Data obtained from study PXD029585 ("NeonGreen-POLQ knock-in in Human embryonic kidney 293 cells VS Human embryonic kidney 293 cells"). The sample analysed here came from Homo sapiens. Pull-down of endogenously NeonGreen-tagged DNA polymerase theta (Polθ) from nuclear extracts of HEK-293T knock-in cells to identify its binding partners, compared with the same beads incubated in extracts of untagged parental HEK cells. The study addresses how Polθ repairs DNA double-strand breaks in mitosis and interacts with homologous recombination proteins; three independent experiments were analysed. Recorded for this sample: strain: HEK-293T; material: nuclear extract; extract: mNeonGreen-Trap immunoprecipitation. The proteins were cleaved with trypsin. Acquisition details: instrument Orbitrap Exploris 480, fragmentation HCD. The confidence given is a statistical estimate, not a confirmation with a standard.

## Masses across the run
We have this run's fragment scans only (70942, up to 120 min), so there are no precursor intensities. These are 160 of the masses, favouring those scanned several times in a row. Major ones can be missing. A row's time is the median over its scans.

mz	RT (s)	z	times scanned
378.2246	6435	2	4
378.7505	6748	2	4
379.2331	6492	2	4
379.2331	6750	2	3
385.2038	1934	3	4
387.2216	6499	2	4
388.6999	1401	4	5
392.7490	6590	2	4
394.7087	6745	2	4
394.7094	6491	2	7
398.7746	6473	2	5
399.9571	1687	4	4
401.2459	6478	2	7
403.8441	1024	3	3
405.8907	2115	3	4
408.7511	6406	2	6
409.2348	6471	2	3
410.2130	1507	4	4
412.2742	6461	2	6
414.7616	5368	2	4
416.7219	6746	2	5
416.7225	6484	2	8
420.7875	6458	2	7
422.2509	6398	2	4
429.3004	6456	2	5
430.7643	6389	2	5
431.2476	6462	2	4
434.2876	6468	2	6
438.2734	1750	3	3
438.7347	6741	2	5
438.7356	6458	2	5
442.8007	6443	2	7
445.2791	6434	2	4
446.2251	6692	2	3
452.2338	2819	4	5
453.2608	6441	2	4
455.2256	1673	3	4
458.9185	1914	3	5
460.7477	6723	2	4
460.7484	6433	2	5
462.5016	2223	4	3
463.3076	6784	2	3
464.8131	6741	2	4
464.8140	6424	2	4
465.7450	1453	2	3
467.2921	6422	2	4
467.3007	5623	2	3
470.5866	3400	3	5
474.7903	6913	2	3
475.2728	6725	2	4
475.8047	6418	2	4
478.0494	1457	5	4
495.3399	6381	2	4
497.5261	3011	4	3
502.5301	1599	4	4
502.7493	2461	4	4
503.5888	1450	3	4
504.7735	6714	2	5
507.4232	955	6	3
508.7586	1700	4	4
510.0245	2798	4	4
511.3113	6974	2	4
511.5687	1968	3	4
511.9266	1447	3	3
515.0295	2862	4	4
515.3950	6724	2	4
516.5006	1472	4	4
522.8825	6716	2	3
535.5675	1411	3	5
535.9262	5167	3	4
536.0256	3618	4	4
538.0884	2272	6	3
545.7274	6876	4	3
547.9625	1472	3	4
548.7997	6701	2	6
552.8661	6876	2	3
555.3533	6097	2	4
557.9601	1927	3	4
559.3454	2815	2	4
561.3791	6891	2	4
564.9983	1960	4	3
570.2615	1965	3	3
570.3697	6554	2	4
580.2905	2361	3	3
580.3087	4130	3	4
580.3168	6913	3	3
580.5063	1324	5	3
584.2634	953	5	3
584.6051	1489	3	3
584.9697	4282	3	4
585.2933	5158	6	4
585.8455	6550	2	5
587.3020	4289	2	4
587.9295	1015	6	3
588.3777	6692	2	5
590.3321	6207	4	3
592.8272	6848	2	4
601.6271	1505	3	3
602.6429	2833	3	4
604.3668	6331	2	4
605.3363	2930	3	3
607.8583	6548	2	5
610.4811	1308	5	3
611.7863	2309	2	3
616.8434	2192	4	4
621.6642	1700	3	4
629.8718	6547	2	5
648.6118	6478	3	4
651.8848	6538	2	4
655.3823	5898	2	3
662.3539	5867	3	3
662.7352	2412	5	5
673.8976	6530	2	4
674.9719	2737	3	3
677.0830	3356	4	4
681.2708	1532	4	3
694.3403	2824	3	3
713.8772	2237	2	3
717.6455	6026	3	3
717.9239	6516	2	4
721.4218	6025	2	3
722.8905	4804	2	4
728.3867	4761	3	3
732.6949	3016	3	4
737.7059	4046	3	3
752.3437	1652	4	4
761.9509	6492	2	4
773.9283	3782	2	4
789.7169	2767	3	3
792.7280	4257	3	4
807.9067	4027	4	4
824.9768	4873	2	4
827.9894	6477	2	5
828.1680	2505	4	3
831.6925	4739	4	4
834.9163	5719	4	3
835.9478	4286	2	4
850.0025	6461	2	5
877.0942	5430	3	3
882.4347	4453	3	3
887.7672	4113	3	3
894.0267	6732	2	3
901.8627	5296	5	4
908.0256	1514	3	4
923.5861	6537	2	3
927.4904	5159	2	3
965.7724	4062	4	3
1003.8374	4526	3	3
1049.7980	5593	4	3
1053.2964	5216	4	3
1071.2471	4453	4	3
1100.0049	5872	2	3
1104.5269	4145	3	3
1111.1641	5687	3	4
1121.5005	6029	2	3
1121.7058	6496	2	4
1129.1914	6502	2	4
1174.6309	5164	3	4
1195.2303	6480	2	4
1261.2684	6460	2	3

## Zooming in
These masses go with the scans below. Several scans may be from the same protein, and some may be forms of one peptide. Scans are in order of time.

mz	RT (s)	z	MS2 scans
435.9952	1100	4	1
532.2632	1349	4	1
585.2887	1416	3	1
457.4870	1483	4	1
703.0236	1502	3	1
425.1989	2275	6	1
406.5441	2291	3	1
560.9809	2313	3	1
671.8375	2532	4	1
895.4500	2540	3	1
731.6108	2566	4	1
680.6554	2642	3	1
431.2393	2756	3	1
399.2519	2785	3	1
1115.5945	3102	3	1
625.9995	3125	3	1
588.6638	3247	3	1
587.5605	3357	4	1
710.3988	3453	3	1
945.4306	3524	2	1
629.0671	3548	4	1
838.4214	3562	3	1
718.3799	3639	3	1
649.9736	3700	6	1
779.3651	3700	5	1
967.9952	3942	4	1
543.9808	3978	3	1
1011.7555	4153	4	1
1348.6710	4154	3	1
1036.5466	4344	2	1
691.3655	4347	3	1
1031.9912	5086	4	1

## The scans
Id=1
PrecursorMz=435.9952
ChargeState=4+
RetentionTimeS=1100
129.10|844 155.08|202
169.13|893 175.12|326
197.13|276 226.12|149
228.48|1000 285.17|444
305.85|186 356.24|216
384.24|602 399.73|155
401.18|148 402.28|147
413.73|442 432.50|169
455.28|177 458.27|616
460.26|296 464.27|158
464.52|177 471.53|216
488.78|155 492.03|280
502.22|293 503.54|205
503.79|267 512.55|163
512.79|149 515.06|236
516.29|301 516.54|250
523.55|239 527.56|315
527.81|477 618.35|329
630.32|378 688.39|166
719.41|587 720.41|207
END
Top hit: RDETKPVPVTSEVKR (confidence 0.99)
Ions assigned:
| m/z | ion |
|---|---|
| 175.12 | y(1) |
| 402.28 | y(3) |
| 618.35 | y(5) |
| 719.41 | y(6) |
| 458.27 | y(8)^2 |
| 305.85 | y(8)^3 |
| 401.18 | b(3) |
| 502.22 | b(4) |
| 630.32 | b(5) |
| 413.73 | b(7)^2 |

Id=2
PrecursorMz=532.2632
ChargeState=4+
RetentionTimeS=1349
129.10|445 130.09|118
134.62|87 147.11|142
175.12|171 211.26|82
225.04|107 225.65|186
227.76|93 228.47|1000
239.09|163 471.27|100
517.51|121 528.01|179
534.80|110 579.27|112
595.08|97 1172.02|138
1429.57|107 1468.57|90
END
Top hit: not identified

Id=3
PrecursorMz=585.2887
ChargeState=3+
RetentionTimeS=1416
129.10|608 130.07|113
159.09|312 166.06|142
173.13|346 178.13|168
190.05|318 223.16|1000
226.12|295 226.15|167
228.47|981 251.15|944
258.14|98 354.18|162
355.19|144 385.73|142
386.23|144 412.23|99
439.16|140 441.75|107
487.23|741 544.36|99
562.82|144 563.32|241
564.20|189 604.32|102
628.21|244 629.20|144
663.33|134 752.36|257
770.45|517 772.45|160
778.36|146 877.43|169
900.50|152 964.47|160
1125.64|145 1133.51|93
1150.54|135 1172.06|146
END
Top hit: HLPQQWSVDHNHQK (confidence 0.99)
Ions assigned:
| m/z | ion |
|---|---|
| 412.23 | y(3) |
| 663.33 | y(5) |
| 778.36 | y(6) |
| 964.47 | y(8) |
| 1150.54 | y(9) |
| 752.36 | y(12)^2 |
| 251.15 | b(2) |
| 604.32 | b(5) |
| 877.43 | b(7) |
| 129.10 | y(1)-H2O |
| 258.14 | y(2)-NH3 |
| 1133.51 | y(9)-NH3 |
| 223.16 | a(2) |
| 354.18 | PQQ internal |
| 159.09 | immonium W |

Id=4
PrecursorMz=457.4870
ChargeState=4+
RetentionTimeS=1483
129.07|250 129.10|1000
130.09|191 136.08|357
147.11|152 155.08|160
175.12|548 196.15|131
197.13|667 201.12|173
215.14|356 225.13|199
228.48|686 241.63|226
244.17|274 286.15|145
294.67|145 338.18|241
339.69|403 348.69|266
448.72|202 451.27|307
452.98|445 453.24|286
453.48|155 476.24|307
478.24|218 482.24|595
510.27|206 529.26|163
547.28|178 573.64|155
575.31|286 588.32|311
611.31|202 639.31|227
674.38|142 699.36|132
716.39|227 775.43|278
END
Top hit: QIEREAQQQQHLYR (confidence 0.90)
Ions assigned:
| m/z | ion |
|---|---|
| 175.12 | y(1) |
| 338.18 | y(2) |
| 451.27 | y(3) |
| 588.32 | y(4) |
| 294.67 | y(4)^2 |
| 716.39 | y(5) |
| 529.26 | y(12)^3 |
| 286.15 | y(4)-NH3^2 |
| 699.36 | y(5)-NH3 |
| 478.24 | y(7)-NH3^2 |
| 225.13 | b(2)-NH3 |
| 510.27 | b(4)-NH3 |
| 639.31 | b(5)-NH3 |
| 547.28 | b(9)-H2O^2 |
| 611.31 | b(10)-H2O^2 |
| 452.98 | precursor-H2O^4 |
| 453.24 | precursor-NH3^4 |
| 136.08 | immonium Y |

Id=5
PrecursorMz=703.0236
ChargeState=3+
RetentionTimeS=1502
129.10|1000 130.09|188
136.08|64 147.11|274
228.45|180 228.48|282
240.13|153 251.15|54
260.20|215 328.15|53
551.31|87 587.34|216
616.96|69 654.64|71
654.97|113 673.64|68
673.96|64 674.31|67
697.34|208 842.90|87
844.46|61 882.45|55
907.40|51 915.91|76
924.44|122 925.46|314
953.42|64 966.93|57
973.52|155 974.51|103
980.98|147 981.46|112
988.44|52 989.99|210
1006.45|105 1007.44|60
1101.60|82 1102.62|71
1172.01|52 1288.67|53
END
Top hit: KESSQMESVKEEKPTEIK (confidence 0.90)
Ions assigned:
| m/z | ion |
|---|---|
| 147.11 | y(1) |
| 260.20 | y(2) |
| 587.34 | y(5) |
| 973.52 | y(8) |
| 1101.60 | y(9) |
| 551.31 | y(9)^2 |
| 925.46 | y(16)^2 |
| 989.99 | y(17)^2 |
| 1006.45 | b(9) |
| 924.44 | b(16)^2 |
| 980.98 | b(17)^2 |
| 129.10 | y(1)-H2O |
| 130.09 | y(1)-NH3 |
| 981.46 | y(17)-NH3^2 |
| 240.13 | b(2)-H2O |
| 328.15 | b(3)-NH3 |
| 988.44 | b(9)-H2O |
| 915.91 | b(16)-NH3^2 |
| 697.34 | precursor-NH3^3 |

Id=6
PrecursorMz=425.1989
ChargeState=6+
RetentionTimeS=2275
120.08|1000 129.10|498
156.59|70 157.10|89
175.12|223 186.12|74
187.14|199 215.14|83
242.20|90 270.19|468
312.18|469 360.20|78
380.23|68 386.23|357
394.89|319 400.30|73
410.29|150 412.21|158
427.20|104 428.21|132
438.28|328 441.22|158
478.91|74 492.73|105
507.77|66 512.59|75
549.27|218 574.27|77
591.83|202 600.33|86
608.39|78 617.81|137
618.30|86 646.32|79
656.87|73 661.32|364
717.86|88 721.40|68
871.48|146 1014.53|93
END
Top hit: unidentified

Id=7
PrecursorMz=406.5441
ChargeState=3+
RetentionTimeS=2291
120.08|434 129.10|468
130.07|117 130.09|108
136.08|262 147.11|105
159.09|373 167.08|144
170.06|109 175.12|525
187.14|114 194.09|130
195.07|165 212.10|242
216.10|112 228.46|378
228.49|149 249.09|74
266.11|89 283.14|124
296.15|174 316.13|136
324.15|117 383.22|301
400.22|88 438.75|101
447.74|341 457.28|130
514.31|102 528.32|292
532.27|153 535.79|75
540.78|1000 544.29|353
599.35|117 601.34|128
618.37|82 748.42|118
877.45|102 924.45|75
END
Top hit: HWEFSSLRR (confidence 0.99)
Ions assigned:
| m/z | ion |
|---|---|
| 175.12 | y(1) |
| 618.37 | y(5) |
| 383.22 | y(6)^2 |
| 447.74 | y(7)^2 |
| 540.78 | y(8)^2 |
| 324.15 | b(2) |
| 514.31 | y(4)-NH3 |
| 601.34 | y(5)-NH3 |
| 877.45 | y(7)-NH3 |
| 532.27 | y(8)-NH3^2 |
| 296.15 | a(2) |
| 316.13 | WE internal |
| 120.08 | immonium F |
| 159.09 | immonium W |

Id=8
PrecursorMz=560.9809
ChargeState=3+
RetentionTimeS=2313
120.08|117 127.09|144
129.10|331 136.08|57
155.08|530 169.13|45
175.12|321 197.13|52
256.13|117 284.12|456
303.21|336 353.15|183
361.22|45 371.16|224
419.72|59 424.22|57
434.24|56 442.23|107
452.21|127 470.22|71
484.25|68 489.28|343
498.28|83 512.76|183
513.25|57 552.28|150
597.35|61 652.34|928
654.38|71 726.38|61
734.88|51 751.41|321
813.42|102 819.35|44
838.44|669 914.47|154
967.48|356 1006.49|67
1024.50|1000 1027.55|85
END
Top hit: KELSPVLTSEVHSVR (confidence 0.99)
Ions assigned:
| m/z | ion |
|---|---|
| 175.12 | y(1) |
| 361.22 | y(3) |
| 498.28 | y(4) |
| 597.35 | y(5) |
| 726.38 | y(6) |
| 813.42 | y(7) |
| 914.47 | y(8) |
| 1027.55 | y(9) |
| 654.38 | b(6) |

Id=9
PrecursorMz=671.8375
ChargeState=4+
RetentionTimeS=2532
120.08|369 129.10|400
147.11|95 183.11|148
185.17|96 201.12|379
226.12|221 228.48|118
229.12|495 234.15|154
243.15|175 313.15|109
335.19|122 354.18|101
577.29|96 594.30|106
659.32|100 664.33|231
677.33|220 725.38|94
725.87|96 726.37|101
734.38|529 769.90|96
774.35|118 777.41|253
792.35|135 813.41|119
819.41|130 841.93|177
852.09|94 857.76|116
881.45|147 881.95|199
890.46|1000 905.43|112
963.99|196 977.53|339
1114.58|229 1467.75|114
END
Top hit: IDTGENKFPGSAPQQHSILSNQTSK (confidence 0.99)
Ions assigned:
| m/z | ion |
|---|---|
| 147.11 | y(1) |
| 234.15 | y(2) |
| 335.19 | y(3) |
| 577.29 | y(5) |
| 664.33 | y(6) |
| 777.41 | y(7) |
| 977.53 | y(9) |
| 1114.58 | y(10) |
| 1467.75 | y(13) |
| 734.38 | y(13)^2 |
| 769.90 | y(14)^2 |
| 813.41 | y(15)^2 |
| 841.93 | y(16)^2 |
| 890.46 | y(17)^2 |
| 963.99 | y(18)^2 |
| 819.41 | y(23)^3 |
| 857.76 | y(24)^3 |
| 229.12 | b(2) |
| 905.43 | b(8) |
| 129.10 | y(1)-H2O |
| 725.38 | y(13)-H2O^2 |
| 725.87 | y(13)-NH3^2 |
| 881.45 | y(17)-H2O^2 |
| 881.95 | y(17)-NH3^2 |
| 201.12 | a(2) |
| 226.12 | PQ internal |
| 243.15 | NK internal |
| 313.15 | PGSA internal |
| 354.18 | PQQ internal |
| 120.08 | immonium F |

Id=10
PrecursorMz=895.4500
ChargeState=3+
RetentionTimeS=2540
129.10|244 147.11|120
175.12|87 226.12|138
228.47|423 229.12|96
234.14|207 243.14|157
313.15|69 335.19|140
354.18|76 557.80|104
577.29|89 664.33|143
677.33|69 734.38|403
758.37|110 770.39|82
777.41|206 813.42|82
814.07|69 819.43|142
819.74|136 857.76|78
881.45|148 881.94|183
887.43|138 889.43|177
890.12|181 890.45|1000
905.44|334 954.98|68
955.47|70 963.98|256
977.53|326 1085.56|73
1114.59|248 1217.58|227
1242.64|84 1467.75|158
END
Same neutral mass as scan 9, in a different charge state and at about the same time. Recurring here: scan 9's y(9), y(10), y(13), y(13)^2, y(15)^2, y(17)^2, y(18)^2 and y(24)^3.
Top hit: IDTGENKFPGSAPQQHSILSNQTSK (confidence 0.99)
Ions assigned:
| m/z | ion |
|---|---|
| 147.11 | y(1) |
| 234.14 | y(2) |
| 335.19 | y(3) |
| 664.33 | y(6) |
| 777.41 | y(7) |
| 977.53 | y(9) |
| 1114.59 | y(10) |
| 557.80 | y(10)^2 |
| 1242.64 | y(11) |
| 1467.75 | y(13) |
| 734.38 | y(13)^2 |
| 813.42 | y(15)^2 |
| 890.45 | y(17)^2 |
| 963.98 | y(18)^2 |
| 857.76 | y(24)^3 |
| 229.12 | b(2) |
| 758.37 | b(7) |
| 905.44 | b(8) |
| 1217.58 | b(12) |
| 129.10 | y(1)-H2O |
| 881.45 | y(17)-H2O^2 |
| 881.94 | y(17)-NH3^2 |
| 954.98 | y(18)-H2O^2 |
| 955.47 | y(18)-NH3^2 |
| 887.43 | b(8)-H2O |
| 226.12 | PQ internal |
| 243.14 | NK internal |
| 313.15 | PGSA internal |
| 354.18 | PQQ internal |

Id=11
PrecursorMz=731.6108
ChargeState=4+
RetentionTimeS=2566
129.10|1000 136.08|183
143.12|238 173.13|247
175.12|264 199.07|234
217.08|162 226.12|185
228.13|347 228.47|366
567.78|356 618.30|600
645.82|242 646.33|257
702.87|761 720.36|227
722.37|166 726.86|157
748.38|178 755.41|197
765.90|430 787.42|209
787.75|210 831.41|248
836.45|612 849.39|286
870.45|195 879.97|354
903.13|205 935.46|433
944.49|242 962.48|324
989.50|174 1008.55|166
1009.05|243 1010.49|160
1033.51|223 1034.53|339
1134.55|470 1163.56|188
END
Top hit: ESSQMESVKEEKPTEIKLEETSVER at M+1 (confidence 0.85) or anything else (confidence 0.15)
Ions assigned:
| m/z | ion |
|---|---|
| 175.12 | y(1) |
| 720.36 | y(6) |
| 849.39 | y(7) |
| 962.48 | y(8) |
| 765.90 | y(13)^2 |
| 787.42 | y(20)^3 |
| 217.08 | b(2) |
| 944.49 | y(8)-H2O |
| 199.07 | b(2)-H2O |
| 726.86 | precursor-H2O^4 |

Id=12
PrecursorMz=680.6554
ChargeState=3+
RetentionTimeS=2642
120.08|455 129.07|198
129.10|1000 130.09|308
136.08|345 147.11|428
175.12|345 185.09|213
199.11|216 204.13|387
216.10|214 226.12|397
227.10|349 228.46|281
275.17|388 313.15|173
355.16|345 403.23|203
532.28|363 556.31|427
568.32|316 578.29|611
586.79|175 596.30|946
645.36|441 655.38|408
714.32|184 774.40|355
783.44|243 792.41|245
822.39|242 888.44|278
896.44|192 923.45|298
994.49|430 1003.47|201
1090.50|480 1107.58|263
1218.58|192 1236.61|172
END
Top hit: SPQPSVPEQSDNELEQAGK (confidence 0.99)
Ions assigned:
| m/z | ion |
|---|---|
| 147.11 | y(1) |
| 204.13 | y(2) |
| 275.17 | y(3) |
| 403.23 | y(4) |
| 532.28 | y(5) |
| 645.36 | y(6) |
| 774.40 | y(7) |
| 888.44 | y(8) |
| 1003.47 | y(9) |
| 1090.50 | y(10) |
| 185.09 | b(2) |
| 313.15 | b(3) |
| 596.30 | b(6) |
| 822.39 | b(8) |
| 129.10 | y(1)-H2O |
| 130.09 | y(1)-NH3 |
| 714.32 | y(13)-NH3^2 |
| 578.29 | b(6)-H2O |
| 129.07 | AG internal |
| 199.11 | PE-CO internal |
| 216.10 | QS internal |
| 226.12 | PQ internal |
| 227.10 | PE internal |
| 355.16 | PEQ internal |
Apparently also in the isolation window: KENALVQM(ox)ADGNQAQLAMSHLNGHK, charge 4, m/z 681.09; its peaks: b(5) 556.31, b(6) 655.38, b(7) 783.44, y(7) 792.41, y(8) 923.45, y(9) 994.49, y(10) 1107.58

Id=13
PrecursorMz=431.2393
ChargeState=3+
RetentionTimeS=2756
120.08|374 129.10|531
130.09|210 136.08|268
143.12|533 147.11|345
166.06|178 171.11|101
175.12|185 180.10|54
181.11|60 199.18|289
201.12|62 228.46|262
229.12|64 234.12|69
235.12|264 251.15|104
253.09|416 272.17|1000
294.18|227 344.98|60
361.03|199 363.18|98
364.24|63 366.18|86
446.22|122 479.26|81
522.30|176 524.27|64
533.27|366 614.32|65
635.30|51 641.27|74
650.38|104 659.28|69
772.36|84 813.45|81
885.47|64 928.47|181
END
Top hit: IIHDYKDIFK (confidence 0.99)
Ions assigned:
| m/z | ion |
|---|---|
| 147.11 | y(1) |
| 294.18 | y(2) |
| 522.30 | y(4) |
| 650.38 | y(5) |
| 813.45 | y(6) |
| 928.47 | y(7) |
| 533.27 | y(8)^2 |
| 364.24 | b(3) |
| 479.26 | b(4) |
| 129.10 | y(1)-H2O |
| 130.09 | y(1)-NH3 |
| 524.27 | y(8)-H2O^2 |
| 199.18 | a(2) |
| 366.18 | IHD internal |
| 120.08 | immonium F |
| 136.08 | immonium Y |

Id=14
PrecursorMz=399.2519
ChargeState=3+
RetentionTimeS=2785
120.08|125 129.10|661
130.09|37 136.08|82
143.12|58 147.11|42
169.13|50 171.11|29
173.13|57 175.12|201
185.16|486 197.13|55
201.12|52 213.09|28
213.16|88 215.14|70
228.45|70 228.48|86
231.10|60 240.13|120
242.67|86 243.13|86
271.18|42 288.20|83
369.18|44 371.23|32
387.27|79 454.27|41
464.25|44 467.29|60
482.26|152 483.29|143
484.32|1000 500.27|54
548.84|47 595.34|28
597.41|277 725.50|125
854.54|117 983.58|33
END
Top hit: VIEEKLPVIR (confidence 0.99)
Ions assigned:
| m/z | ion |
|---|---|
| 175.12 | y(1) |
| 288.20 | y(2) |
| 387.27 | y(3) |
| 484.32 | y(4) |
| 242.67 | y(4)^2 |
| 597.41 | y(5) |
| 725.50 | y(6) |
| 854.54 | y(7) |
| 983.58 | y(8) |
| 548.84 | y(9)^2 |
| 213.16 | b(2) |
| 271.18 | y(2)-NH3 |
| 467.29 | y(4)-NH3 |
| 483.29 | y(8)-H2O^2 |
| 185.16 | a(2) |
| 169.13 | PV-CO internal |
| 197.13 | PV internal |
| 215.14 | IE-CO internal |
| 243.13 | IE internal |
| 371.23 | EKL internal |
| 500.27 | IEEK internal |

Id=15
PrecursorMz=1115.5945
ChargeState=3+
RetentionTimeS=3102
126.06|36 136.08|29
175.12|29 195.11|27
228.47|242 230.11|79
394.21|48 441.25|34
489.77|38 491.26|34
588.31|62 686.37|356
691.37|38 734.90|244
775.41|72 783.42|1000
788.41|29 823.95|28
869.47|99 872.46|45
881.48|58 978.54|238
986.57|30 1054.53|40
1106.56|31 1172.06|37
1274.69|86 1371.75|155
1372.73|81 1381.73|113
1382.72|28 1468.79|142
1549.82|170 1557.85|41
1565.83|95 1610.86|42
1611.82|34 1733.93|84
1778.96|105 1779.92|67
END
Top hit: TQPPTTVSTGKPTSQVPAPPPPAQPPPAAVEAAR at M+1 (confidence 0.90)
Ions assigned:
| m/z | ion |
|---|---|
| 175.12 | y(1) |
| 881.48 | y(9) |
| 441.25 | y(9)^2 |
| 978.54 | y(10) |
| 489.77 | y(10)^2 |
| 1274.69 | y(13) |
| 1371.75 | y(14) |
| 686.37 | y(14)^2 |
| 1468.79 | y(15) |
| 734.90 | y(15)^2 |
| 1565.83 | y(16) |
| 783.42 | y(16)^2 |
| 1733.93 | y(18) |
| 1557.85 | y(32)^2 |
| 230.11 | b(2) |
| 1610.86 | b(16) |
| 1778.96 | b(18) |
| 1549.82 | b(32)^2 |
| 195.11 | PP internal |
| 394.21 | PPAQ internal |
| 491.26 | PPPAQ internal |
| 588.31 | PPPPAQ internal |

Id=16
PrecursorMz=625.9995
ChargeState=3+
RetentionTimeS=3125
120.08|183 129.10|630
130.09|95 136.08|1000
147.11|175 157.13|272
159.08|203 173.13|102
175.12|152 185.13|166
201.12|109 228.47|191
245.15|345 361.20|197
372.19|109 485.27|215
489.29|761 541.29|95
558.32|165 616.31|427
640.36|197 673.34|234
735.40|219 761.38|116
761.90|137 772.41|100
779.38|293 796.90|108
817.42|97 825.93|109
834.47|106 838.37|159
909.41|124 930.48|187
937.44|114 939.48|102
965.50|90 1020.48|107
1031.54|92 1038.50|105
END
Top hit: ALVAYYQKYVDEASKK (confidence 0.90)
Ions assigned:
| m/z | ion |
|---|---|
| 147.11 | y(1) |
| 939.48 | y(8) |
| 761.38 | y(12)^2 |
| 796.90 | y(13)^2 |
| 185.13 | b(2) |
| 129.10 | y(1)-H2O |
| 130.09 | y(1)-NH3 |
| 157.13 | a(2) |
| 136.08 | immonium Y |

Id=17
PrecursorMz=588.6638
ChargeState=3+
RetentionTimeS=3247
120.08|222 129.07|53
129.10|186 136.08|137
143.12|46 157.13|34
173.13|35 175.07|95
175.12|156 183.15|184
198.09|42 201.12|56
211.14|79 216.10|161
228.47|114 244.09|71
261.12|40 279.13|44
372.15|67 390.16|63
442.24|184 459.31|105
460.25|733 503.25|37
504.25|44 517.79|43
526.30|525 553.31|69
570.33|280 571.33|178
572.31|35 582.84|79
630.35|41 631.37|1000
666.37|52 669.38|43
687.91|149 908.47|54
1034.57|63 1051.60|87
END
Top hit: SSSQLPIPSAIPRPASR (confidence 0.90)
Ions assigned:
| m/z | ion |
|---|---|
| 175.12 | y(1) |
| 1051.60 | y(10) |
| 526.30 | y(10)^2 |
| 582.84 | y(11)^2 |
| 631.37 | y(12)^2 |
| 687.91 | y(13)^2 |
| 175.07 | b(2) |
| 390.16 | b(4) |
| 503.25 | b(5) |
| 666.37 | y(6)-NH3 |
| 1034.57 | y(10)-NH3 |
| 517.79 | y(10)-NH3^2 |
| 244.09 | b(3)-H2O |
| 372.15 | b(4)-H2O |
| 183.15 | LP-CO internal |
| 198.09 | SQ-H2O internal |
| 211.14 | LP internal |
| 216.10 | SQ internal |

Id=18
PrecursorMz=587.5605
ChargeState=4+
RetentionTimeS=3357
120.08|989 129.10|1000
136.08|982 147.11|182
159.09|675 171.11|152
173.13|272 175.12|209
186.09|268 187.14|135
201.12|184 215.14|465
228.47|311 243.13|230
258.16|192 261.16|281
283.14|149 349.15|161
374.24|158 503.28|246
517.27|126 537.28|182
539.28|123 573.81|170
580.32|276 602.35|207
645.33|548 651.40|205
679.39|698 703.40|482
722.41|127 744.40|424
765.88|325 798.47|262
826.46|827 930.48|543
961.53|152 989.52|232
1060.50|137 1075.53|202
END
Top hit: MKEINSEEVKINDITVEINK at M+1 (confidence 0.90)
Ions assigned:
| m/z | ion |
|---|---|
| 147.11 | y(1) |
| 261.16 | y(2) |
| 374.24 | y(3) |
| 503.28 | y(4) |
| 602.35 | y(5) |
| 703.40 | y(6) |
| 1060.50 | b(9) |
| 765.88 | b(13)^2 |
| 129.10 | y(1)-H2O |
| 798.47 | y(7)-H2O |

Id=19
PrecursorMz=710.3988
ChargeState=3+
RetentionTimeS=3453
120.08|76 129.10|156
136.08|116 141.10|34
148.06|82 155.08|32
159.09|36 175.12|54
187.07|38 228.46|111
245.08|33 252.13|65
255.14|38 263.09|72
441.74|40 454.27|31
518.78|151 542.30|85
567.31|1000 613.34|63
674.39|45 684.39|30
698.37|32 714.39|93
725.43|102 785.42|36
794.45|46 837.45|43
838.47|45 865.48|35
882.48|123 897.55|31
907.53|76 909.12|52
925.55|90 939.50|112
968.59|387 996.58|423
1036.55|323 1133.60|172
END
Top hit: LDRGVLALSAPPGPATAGAAAPR (confidence 0.99)
Ions assigned:
| m/z | ion |
|---|---|
| 175.12 | y(1) |
| 542.30 | y(6) |
| 613.34 | y(7) |
| 714.39 | y(8) |
| 785.42 | y(9) |
| 882.48 | y(10) |
| 441.74 | y(10)^2 |
| 939.50 | y(11) |
| 1036.55 | y(12) |
| 518.78 | y(12)^2 |
| 1133.60 | y(13) |
| 567.31 | y(13)^2 |
| 725.43 | b(7) |
| 925.55 | b(9) |
| 996.58 | b(10) |
| 794.45 | b(17)^2 |
| 255.14 | y(2)-NH3 |
| 907.53 | b(9)-H2O |
| 454.27 | b(9)-H2O^2 |
| 897.55 | a(9) |
| 968.59 | a(10) |
| 155.08 | PG internal |
| 252.13 | PPG internal |

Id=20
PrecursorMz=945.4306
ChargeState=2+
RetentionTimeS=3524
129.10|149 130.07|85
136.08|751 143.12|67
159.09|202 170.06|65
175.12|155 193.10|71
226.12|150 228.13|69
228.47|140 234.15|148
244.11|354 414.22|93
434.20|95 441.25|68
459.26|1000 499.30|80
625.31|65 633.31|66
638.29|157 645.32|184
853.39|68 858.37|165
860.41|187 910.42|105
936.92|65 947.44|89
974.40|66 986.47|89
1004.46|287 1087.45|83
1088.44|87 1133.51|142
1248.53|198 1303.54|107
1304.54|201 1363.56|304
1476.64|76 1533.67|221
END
Top hit: WGLGLDDEGSSQGEPQSK (confidence 0.99)
Ions assigned:
| m/z | ion |
|---|---|
| 234.15 | y(2) |
| 459.26 | y(4) |
| 645.32 | y(6) |
| 860.41 | y(8) |
| 947.44 | y(9) |
| 1004.46 | y(10) |
| 1133.51 | y(11) |
| 1248.53 | y(12) |
| 1363.56 | y(13) |
| 1476.64 | y(14) |
| 1533.67 | y(15) |
| 244.11 | b(2) |
| 414.22 | b(4) |
| 129.10 | y(1)-H2O |
| 441.25 | y(4)-H2O |
| 936.92 | precursor-NH3^2 |
| 226.12 | PQ internal |
| 228.13 | GLG internal |
| 159.09 | immonium W |

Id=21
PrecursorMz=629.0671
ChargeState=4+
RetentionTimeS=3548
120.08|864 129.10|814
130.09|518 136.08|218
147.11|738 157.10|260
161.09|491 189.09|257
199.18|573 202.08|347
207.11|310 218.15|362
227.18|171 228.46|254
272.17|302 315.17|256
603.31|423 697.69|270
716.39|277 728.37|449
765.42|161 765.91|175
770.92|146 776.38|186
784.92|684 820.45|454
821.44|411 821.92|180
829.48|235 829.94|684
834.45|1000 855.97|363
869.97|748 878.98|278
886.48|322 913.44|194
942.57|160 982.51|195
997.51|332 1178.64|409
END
Top hit: TSFSPPALEMHHPVTQSTFLGTK (confidence 0.90)
Ions assigned:
| m/z | ion |
|---|---|
| 147.11 | y(1) |
| 982.51 | y(9) |
| 1178.64 | y(11) |
| 997.51 | y(18)^2 |
| 697.69 | y(19)^3 |
| 189.09 | b(2) |
| 129.10 | y(1)-H2O |
| 130.09 | y(1)-NH3 |
| 161.09 | a(2) |
| 120.08 | immonium F |

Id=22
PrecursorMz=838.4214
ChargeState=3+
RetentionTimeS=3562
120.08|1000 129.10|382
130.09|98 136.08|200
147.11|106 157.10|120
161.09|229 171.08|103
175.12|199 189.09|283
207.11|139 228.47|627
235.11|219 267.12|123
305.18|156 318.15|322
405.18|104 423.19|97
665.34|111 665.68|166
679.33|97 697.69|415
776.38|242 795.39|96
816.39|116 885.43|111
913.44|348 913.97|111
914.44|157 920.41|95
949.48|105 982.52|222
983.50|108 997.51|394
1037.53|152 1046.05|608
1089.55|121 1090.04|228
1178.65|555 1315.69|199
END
Same neutral mass as scan 21, at another charge and at about the same time. The peaks in common include scan 21's b(2), y(1), y(9), y(11) and y(18)^2.
Top hit: TSFSPPALEMHHPVTQSTFLGTK (confidence 0.90)
Ions assigned:
| m/z | ion |
|---|---|
| 147.11 | y(1) |
| 305.18 | y(3) |
| 982.52 | y(9) |
| 1178.65 | y(11) |
| 1315.69 | y(12) |
| 997.51 | y(18)^2 |
| 1046.05 | y(19)^2 |
| 1089.55 | y(20)^2 |
| 189.09 | b(2) |
| 423.19 | b(4) |
| 129.10 | y(1)-H2O |
| 130.09 | y(1)-NH3 |
| 1037.53 | y(19)-NH3^2 |
| 171.08 | b(2)-H2O |
| 318.15 | b(3)-H2O |
| 405.18 | b(4)-H2O |
| 161.09 | a(2) |
| 207.11 | SF-CO internal |
| 235.11 | SF internal |
| 120.08 | immonium F |

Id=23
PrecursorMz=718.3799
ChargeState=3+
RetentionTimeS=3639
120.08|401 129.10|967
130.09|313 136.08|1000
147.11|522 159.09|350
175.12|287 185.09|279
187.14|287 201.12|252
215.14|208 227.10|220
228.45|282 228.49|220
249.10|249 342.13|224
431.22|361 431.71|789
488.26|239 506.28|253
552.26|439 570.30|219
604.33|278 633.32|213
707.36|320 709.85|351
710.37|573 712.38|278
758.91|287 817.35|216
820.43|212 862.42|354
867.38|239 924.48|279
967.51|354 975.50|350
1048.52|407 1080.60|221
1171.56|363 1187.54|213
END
Top hit: QHQTRLDIISEDISELQK (confidence 0.60) or anything else (confidence 0.40)
Ions assigned:
| m/z | ion |
|---|---|
| 147.11 | y(1) |
| 604.33 | y(5) |
| 1048.52 | y(9) |
| 129.10 | y(1)-H2O |
| 130.09 | y(1)-NH3 |
| 249.10 | b(2)-NH3 |
| 633.32 | b(5)-H2O |
| 862.42 | b(7)-NH3 |
| 431.22 | b(7)-H2O^2 |
| 431.71 | b(7)-NH3^2 |
| 975.50 | b(8)-NH3 |
| 488.26 | b(8)-NH3^2 |
| 709.85 | b(12)-H2O^2 |
| 712.38 | precursor-H2O^3 |

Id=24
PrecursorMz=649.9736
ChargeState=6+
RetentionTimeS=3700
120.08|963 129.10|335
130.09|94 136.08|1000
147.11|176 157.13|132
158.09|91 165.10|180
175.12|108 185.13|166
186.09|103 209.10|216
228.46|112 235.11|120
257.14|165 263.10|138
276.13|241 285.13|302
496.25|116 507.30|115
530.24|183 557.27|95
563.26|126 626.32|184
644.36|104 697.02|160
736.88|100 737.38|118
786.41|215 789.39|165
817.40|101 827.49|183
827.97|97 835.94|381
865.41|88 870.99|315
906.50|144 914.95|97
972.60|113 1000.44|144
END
Top hit: HFPIEMKDHNSHDVLLLCTSCHAISNYYDNHLK (confidence 0.60) or anything else (confidence 0.40)
Ions assigned:
| m/z | ion |
|---|---|
| 147.11 | y(1) |
| 626.32 | y(5) |
| 789.39 | y(6) |
| 285.13 | b(2) |
| 530.24 | b(13)^3 |
| 563.26 | b(14)^3 |
| 129.10 | y(1)-H2O |
| 130.09 | y(1)-NH3 |
| 257.14 | a(2) |
| 157.13 | AI-CO internal |
| 185.13 | AI internal |
| 209.10 | HA internal |
| 120.08 | immonium F |
| 136.08 | immonium Y |

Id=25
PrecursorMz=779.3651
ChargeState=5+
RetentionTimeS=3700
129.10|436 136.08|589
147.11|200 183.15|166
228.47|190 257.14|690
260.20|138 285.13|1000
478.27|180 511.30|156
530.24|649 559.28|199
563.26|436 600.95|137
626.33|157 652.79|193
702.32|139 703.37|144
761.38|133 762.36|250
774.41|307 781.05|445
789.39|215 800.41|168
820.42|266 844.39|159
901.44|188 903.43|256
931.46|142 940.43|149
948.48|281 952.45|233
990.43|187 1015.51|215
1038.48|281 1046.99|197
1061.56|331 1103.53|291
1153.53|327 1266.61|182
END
Top hit: no peptide assigned

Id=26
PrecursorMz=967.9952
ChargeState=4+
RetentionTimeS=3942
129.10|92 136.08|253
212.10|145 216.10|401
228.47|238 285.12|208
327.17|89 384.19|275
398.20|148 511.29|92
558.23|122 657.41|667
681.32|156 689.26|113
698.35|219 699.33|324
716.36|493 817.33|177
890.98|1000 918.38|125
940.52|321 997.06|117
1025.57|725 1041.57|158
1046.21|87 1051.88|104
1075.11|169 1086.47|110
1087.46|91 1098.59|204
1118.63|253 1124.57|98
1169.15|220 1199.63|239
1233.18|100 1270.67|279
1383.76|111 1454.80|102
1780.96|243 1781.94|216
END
Top hit: NTSVTNVPNMSQMQTSVGIVPTQAIATGPTADPEKRK (confidence 0.90)
Ions assigned:
| m/z | ion |
|---|---|
| 657.41 | y(5) |
| 1041.57 | y(9) |
| 1098.59 | y(10) |
| 1199.63 | y(11) |
| 1270.67 | y(12) |
| 1383.76 | y(13) |
| 1454.80 | y(14) |
| 1780.96 | y(17) |
| 890.98 | y(17)^2 |
| 940.52 | y(18)^2 |
| 997.06 | y(19)^2 |
| 1025.57 | y(20)^2 |
| 1075.11 | y(21)^2 |
| 1118.63 | y(22)^2 |
| 1169.15 | y(23)^2 |
| 1233.18 | y(24)^2 |
| 1051.88 | y(30)^3 |
| 216.10 | b(2) |
| 716.36 | b(7) |
| 129.10 | y(1)-H2O |
| 285.12 | b(3)-H2O |
| 384.19 | b(4)-H2O |
| 698.35 | b(7)-H2O |
| 699.33 | b(7)-NH3 |
| 212.10 | PN internal |
| 327.17 | PTQ internal |
| 398.20 | PTQA internal |
| 511.29 | PTQAI internal |
| 558.23 | PNMSQ internal |

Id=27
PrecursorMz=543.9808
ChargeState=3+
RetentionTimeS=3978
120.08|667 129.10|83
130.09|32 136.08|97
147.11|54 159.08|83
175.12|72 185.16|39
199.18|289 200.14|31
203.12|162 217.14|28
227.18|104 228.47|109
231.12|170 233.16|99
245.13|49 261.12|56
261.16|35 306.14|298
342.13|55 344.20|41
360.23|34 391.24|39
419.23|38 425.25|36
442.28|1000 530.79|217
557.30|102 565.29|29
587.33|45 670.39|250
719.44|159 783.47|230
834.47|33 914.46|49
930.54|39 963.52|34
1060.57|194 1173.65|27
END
Top hit: IIMVLPEDPKYALK (confidence 0.99)
Ions assigned:
| m/z | ion |
|---|---|
| 147.11 | y(1) |
| 719.44 | y(6) |
| 360.23 | y(6)^2 |
| 834.47 | y(7) |
| 963.52 | y(8) |
| 1060.57 | y(9) |
| 530.79 | y(9)^2 |
| 1173.65 | y(10) |
| 587.33 | y(10)^2 |
| 227.18 | b(2) |
| 129.10 | y(1)-H2O |
| 130.09 | y(1)-NH3 |
| 199.18 | a(2) |
| 342.13 | PED internal |
| 344.20 | IMV internal |
| 136.08 | immonium Y |

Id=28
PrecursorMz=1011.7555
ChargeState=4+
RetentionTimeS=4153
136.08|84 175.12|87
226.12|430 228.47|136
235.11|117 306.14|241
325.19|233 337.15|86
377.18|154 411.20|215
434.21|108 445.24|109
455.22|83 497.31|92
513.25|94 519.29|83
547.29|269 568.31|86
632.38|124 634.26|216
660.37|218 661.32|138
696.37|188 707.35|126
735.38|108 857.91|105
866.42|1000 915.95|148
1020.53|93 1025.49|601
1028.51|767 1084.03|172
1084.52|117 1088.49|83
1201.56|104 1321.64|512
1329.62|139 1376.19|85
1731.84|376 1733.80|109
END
Top hit: AYAALGLPYMNQPQTQLQPQVPGQQPAQPQTHQQMR (confidence 0.90)
Ions assigned:
| m/z | ion |
|---|---|
| 175.12 | y(1) |
| 1025.49 | y(8) |
| 513.25 | y(8)^2 |
| 1321.64 | y(11) |
| 661.32 | y(11)^2 |
| 1731.84 | y(15) |
| 866.42 | y(15)^2 |
| 915.95 | y(16)^2 |
| 1028.51 | y(18)^2 |
| 1376.19 | y(24)^2 |
| 235.11 | b(2) |
| 306.14 | b(3) |
| 377.18 | b(4) |
| 547.29 | b(6) |
| 660.37 | b(7) |
| 857.91 | y(15)-NH3^2 |
| 1084.03 | y(19)-NH3^2 |
| 519.29 | a(6) |
| 632.38 | a(7) |
| 226.12 | QP internal |
| 325.19 | PQV internal |
| 411.20 | PGQQ internal |
| 455.22 | QPQT internal |
| 568.31 | PQTQL internal |
| 634.26 | PYMNQ internal |
| 696.37 | PQTQLQ internal |
| 136.08 | immonium Y |

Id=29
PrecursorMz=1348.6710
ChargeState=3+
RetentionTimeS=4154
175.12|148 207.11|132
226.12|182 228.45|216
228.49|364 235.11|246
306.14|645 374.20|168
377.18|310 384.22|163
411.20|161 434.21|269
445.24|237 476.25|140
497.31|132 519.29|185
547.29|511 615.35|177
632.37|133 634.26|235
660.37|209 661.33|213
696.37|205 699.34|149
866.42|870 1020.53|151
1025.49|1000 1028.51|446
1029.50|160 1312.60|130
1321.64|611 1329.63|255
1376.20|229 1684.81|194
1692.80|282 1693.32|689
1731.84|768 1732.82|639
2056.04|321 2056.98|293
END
The same neutral mass as scan 28, at another charge and at about the same time. Shared peaks include scan 28's y(1), y(8), y(11), y(11)^2, y(15), y(15)^2, y(18)^2 and y(24)^2.
Top hit: AYAALGLPYMNQPQTQLQPQVPGQQPAQPQTHQQMR (confidence 0.90)
Ions assigned:
| m/z | ion |
|---|---|
| 175.12 | y(1) |
| 699.34 | y(5) |
| 1025.49 | y(8) |
| 1321.64 | y(11) |
| 661.33 | y(11)^2 |
| 1731.84 | y(15) |
| 866.42 | y(15)^2 |
| 1028.51 | y(18)^2 |
| 1376.20 | y(24)^2 |
| 235.11 | b(2) |
| 306.14 | b(3) |
| 377.18 | b(4) |
| 547.29 | b(6) |
| 660.37 | b(7) |
| 207.11 | a(2) |
| 519.29 | a(6) |
| 632.37 | a(7) |
| 226.12 | QP internal |
| 374.20 | LPY internal |
| 411.20 | PGQQ internal |
| 634.26 | PYMNQ internal |
| 696.37 | PQTQLQ internal |

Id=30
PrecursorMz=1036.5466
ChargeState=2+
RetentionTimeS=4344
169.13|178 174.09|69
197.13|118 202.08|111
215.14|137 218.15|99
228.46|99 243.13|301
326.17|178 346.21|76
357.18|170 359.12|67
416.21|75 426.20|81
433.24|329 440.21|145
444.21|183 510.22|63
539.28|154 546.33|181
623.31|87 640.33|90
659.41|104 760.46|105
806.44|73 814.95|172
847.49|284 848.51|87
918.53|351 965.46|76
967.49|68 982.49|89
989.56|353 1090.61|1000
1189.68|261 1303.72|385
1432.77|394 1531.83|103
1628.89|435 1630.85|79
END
Top hit: LENSPVENVTAASTLLSQAK (confidence 0.99)
Ions assigned:
| m/z | ion |
|---|---|
| 218.15 | y(2) |
| 346.21 | y(3) |
| 433.24 | y(4) |
| 546.33 | y(5) |
| 659.41 | y(6) |
| 760.46 | y(7) |
| 847.49 | y(8) |
| 918.53 | y(9) |
| 989.56 | y(10) |
| 1090.61 | y(11) |
| 1189.68 | y(12) |
| 1303.72 | y(13) |
| 1432.77 | y(14) |
| 1531.83 | y(15) |
| 1628.89 | y(16) |
| 814.95 | y(16)^2 |
| 243.13 | b(2) |
| 357.18 | b(3) |
| 444.21 | b(4) |
| 640.33 | b(6) |
| 982.49 | b(9) |
| 416.21 | y(4)-NH3 |
| 806.44 | y(16)-NH3^2 |
| 426.20 | b(4)-H2O |
| 623.31 | b(6)-NH3 |
| 965.46 | b(9)-NH3 |
| 215.14 | a(2) |
| 169.13 | PV-CO internal |
| 174.09 | NS-CO internal |
| 197.13 | PV internal |
| 202.08 | NS internal |
| 326.17 | PVE internal |
| 440.21 | PVEN internal |
| 539.28 | PVENV internal |

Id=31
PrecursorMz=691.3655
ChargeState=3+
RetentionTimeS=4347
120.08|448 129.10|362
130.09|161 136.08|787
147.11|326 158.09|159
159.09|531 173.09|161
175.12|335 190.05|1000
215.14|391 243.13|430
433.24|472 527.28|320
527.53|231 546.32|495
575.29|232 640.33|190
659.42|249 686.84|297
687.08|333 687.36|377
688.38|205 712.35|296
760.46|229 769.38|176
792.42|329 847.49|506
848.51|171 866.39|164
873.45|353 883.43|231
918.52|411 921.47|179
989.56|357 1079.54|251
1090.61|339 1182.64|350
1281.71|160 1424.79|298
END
The same neutral mass as scan 30, at another charge and at about the same time. Shared peaks include scan 30's y(4), y(5), y(6), y(7), y(8), y(9), y(10) and y(11).
Top hit: LENSPVENVTAASTLLSQAK (confidence 0.99)
Ions assigned:
| m/z | ion |
|---|---|
| 147.11 | y(1) |
| 433.24 | y(4) |
| 546.32 | y(5) |
| 659.42 | y(6) |
| 760.46 | y(7) |
| 847.49 | y(8) |
| 918.52 | y(9) |
| 989.56 | y(10) |
| 1090.61 | y(11) |
| 243.13 | b(2) |
| 640.33 | b(6) |
| 769.38 | b(7) |
| 883.43 | b(8) |
| 129.10 | y(1)-H2O |
| 130.09 | y(1)-NH3 |
| 866.39 | b(8)-NH3 |
| 215.14 | a(2) |

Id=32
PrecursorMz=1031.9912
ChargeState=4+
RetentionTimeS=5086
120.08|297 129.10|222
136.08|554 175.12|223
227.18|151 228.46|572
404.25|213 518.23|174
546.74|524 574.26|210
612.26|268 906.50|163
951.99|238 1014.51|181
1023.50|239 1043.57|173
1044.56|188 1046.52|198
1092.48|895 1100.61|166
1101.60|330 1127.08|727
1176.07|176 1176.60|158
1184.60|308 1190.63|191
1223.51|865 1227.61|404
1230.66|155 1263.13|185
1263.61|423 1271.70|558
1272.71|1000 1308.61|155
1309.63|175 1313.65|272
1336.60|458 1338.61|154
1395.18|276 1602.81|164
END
Top hit: RFGAVS(-h2o)CNVCGM(ox)LYTASNPEDETQHLLFHNQFISAVK (confidence 0.35) or anything else (confidence 0.65)
Ions assigned:
| m/z | ion |
|---|---|
| 404.25 | y(4) |
| 906.50 | y(8) |
| 1043.57 | y(9) |
| 1190.63 | y(10) |
| 1127.08 | y(19)^2 |
| 1227.61 | y(21)^2 |
| 1263.13 | y(22)^2 |
| 1313.65 | y(23)^2 |
| 1395.18 | y(24)^2 |
| 1223.51 | b(12) |
| 612.26 | b(12)^2 |
| 1336.60 | b(13) |
| 129.10 | y(1)-H2O |
| 1308.61 | a(13) |
| 120.08 | immonium F |
| 136.08 | immonium Y |

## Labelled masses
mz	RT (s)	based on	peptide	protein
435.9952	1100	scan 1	RDETKPVPVTSEVKR	ESCO1
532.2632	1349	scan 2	unassigned	-
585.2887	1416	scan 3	HLPQQWSVDHNHQK	EXD2
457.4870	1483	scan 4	QIEREAQQQQHLYR	CREBBP
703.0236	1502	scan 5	KESSQMESVKEEKPTEIK	ESCO1
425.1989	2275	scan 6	unassigned	-
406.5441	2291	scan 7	HWEFSSLRR	CREBBP
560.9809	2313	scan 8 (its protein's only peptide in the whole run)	KELSPVLTSEVHSVR	INTS13 (rests on one peptide)
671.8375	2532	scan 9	IDTGENKFPGSAPQQHSILSNQTSK	ESCO1
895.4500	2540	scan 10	IDTGENKFPGSAPQQHSILSNQTSK	ESCO1
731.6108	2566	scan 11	ESSQMESVKEEKPTEIKLEETSVER at M+1	ESCO1
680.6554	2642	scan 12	SPQPSVPEQSDNELEQAGK	ESCO1
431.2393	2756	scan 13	IIHDYKDIFK	CREBBP
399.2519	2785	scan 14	VIEEKLPVIR	ESCO1
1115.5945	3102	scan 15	TQPPTTVSTGKPTSQVPAPPPPAQPPPAAVEAAR at M+1	CREBBP
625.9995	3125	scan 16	ALVAYYQKYVDEASKK	RPS16
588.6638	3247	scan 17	SSSQLPIPSAIPRPASR	PSRC1
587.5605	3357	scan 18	MKEINSEEVKINDITVEINK at M+1	ESCO1
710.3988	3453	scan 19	LDRGVLALSAPPGPATAGAAAPR	ZXDC
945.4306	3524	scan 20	WGLGLDDEGSSQGEPQSK	CREBBP
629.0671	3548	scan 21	TSFSPPALEMHHPVTQSTFLGTK	ESCO1
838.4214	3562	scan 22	TSFSPPALEMHHPVTQSTFLGTK	ESCO1
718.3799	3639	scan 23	QHQTRLDIISEDISELQK (uncertain)	NUP54, if the peptide is right
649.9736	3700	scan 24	HFPIEMKDHNSHDVLLLCTSCHAISNYYDNHLK (uncertain)	EXD2, if the peptide is right
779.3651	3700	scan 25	unassigned	-
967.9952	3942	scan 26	NTSVTNVPNMSQMQTSVGIVPTQAIATGPTADPEKRK	CREBBP
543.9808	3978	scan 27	IIMVLPEDPKYALK	ESCO1
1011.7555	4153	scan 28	AYAALGLPYMNQPQTQLQPQVPGQQPAQPQTHQQMR	CREBBP
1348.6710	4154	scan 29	AYAALGLPYMNQPQTQLQPQVPGQQPAQPQTHQQMR	CREBBP
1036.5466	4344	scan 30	LENSPVENVTAASTLLSQAK	ESCO1
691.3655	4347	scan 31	LENSPVENVTAASTLLSQAK	ESCO1
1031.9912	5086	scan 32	RFGAVS(-h2o)CNVCGM(ox)LYTASNPEDETQHLLFHNQFISAVK (only a guess)	ESCO1, if the peptide is right

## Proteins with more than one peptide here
- Scans 1, 5, 9, 10, 11, 12, 14, 18, 21, 22, 27, 30 and 31: 10 peptides of N-acetyltransferase ESCO1 (ESCO1, Q5FWF5). These scans cover residues 234-248, 279-297, 323-348, 420-442, 455-474, 520-564, 667-680 and 733-742 of its 840 residues. Scan 32 may belong here too.
- Scans 4, 7, 13, 15, 20, 26, 28 and 29: 7 peptides of CREB-binding protein (CREBBP, Q92793). These scans cover residues 316-352, 484-519, 1515-1524, 1675-1683, 1745-1762 and 1927-1974 of its 2442 residues.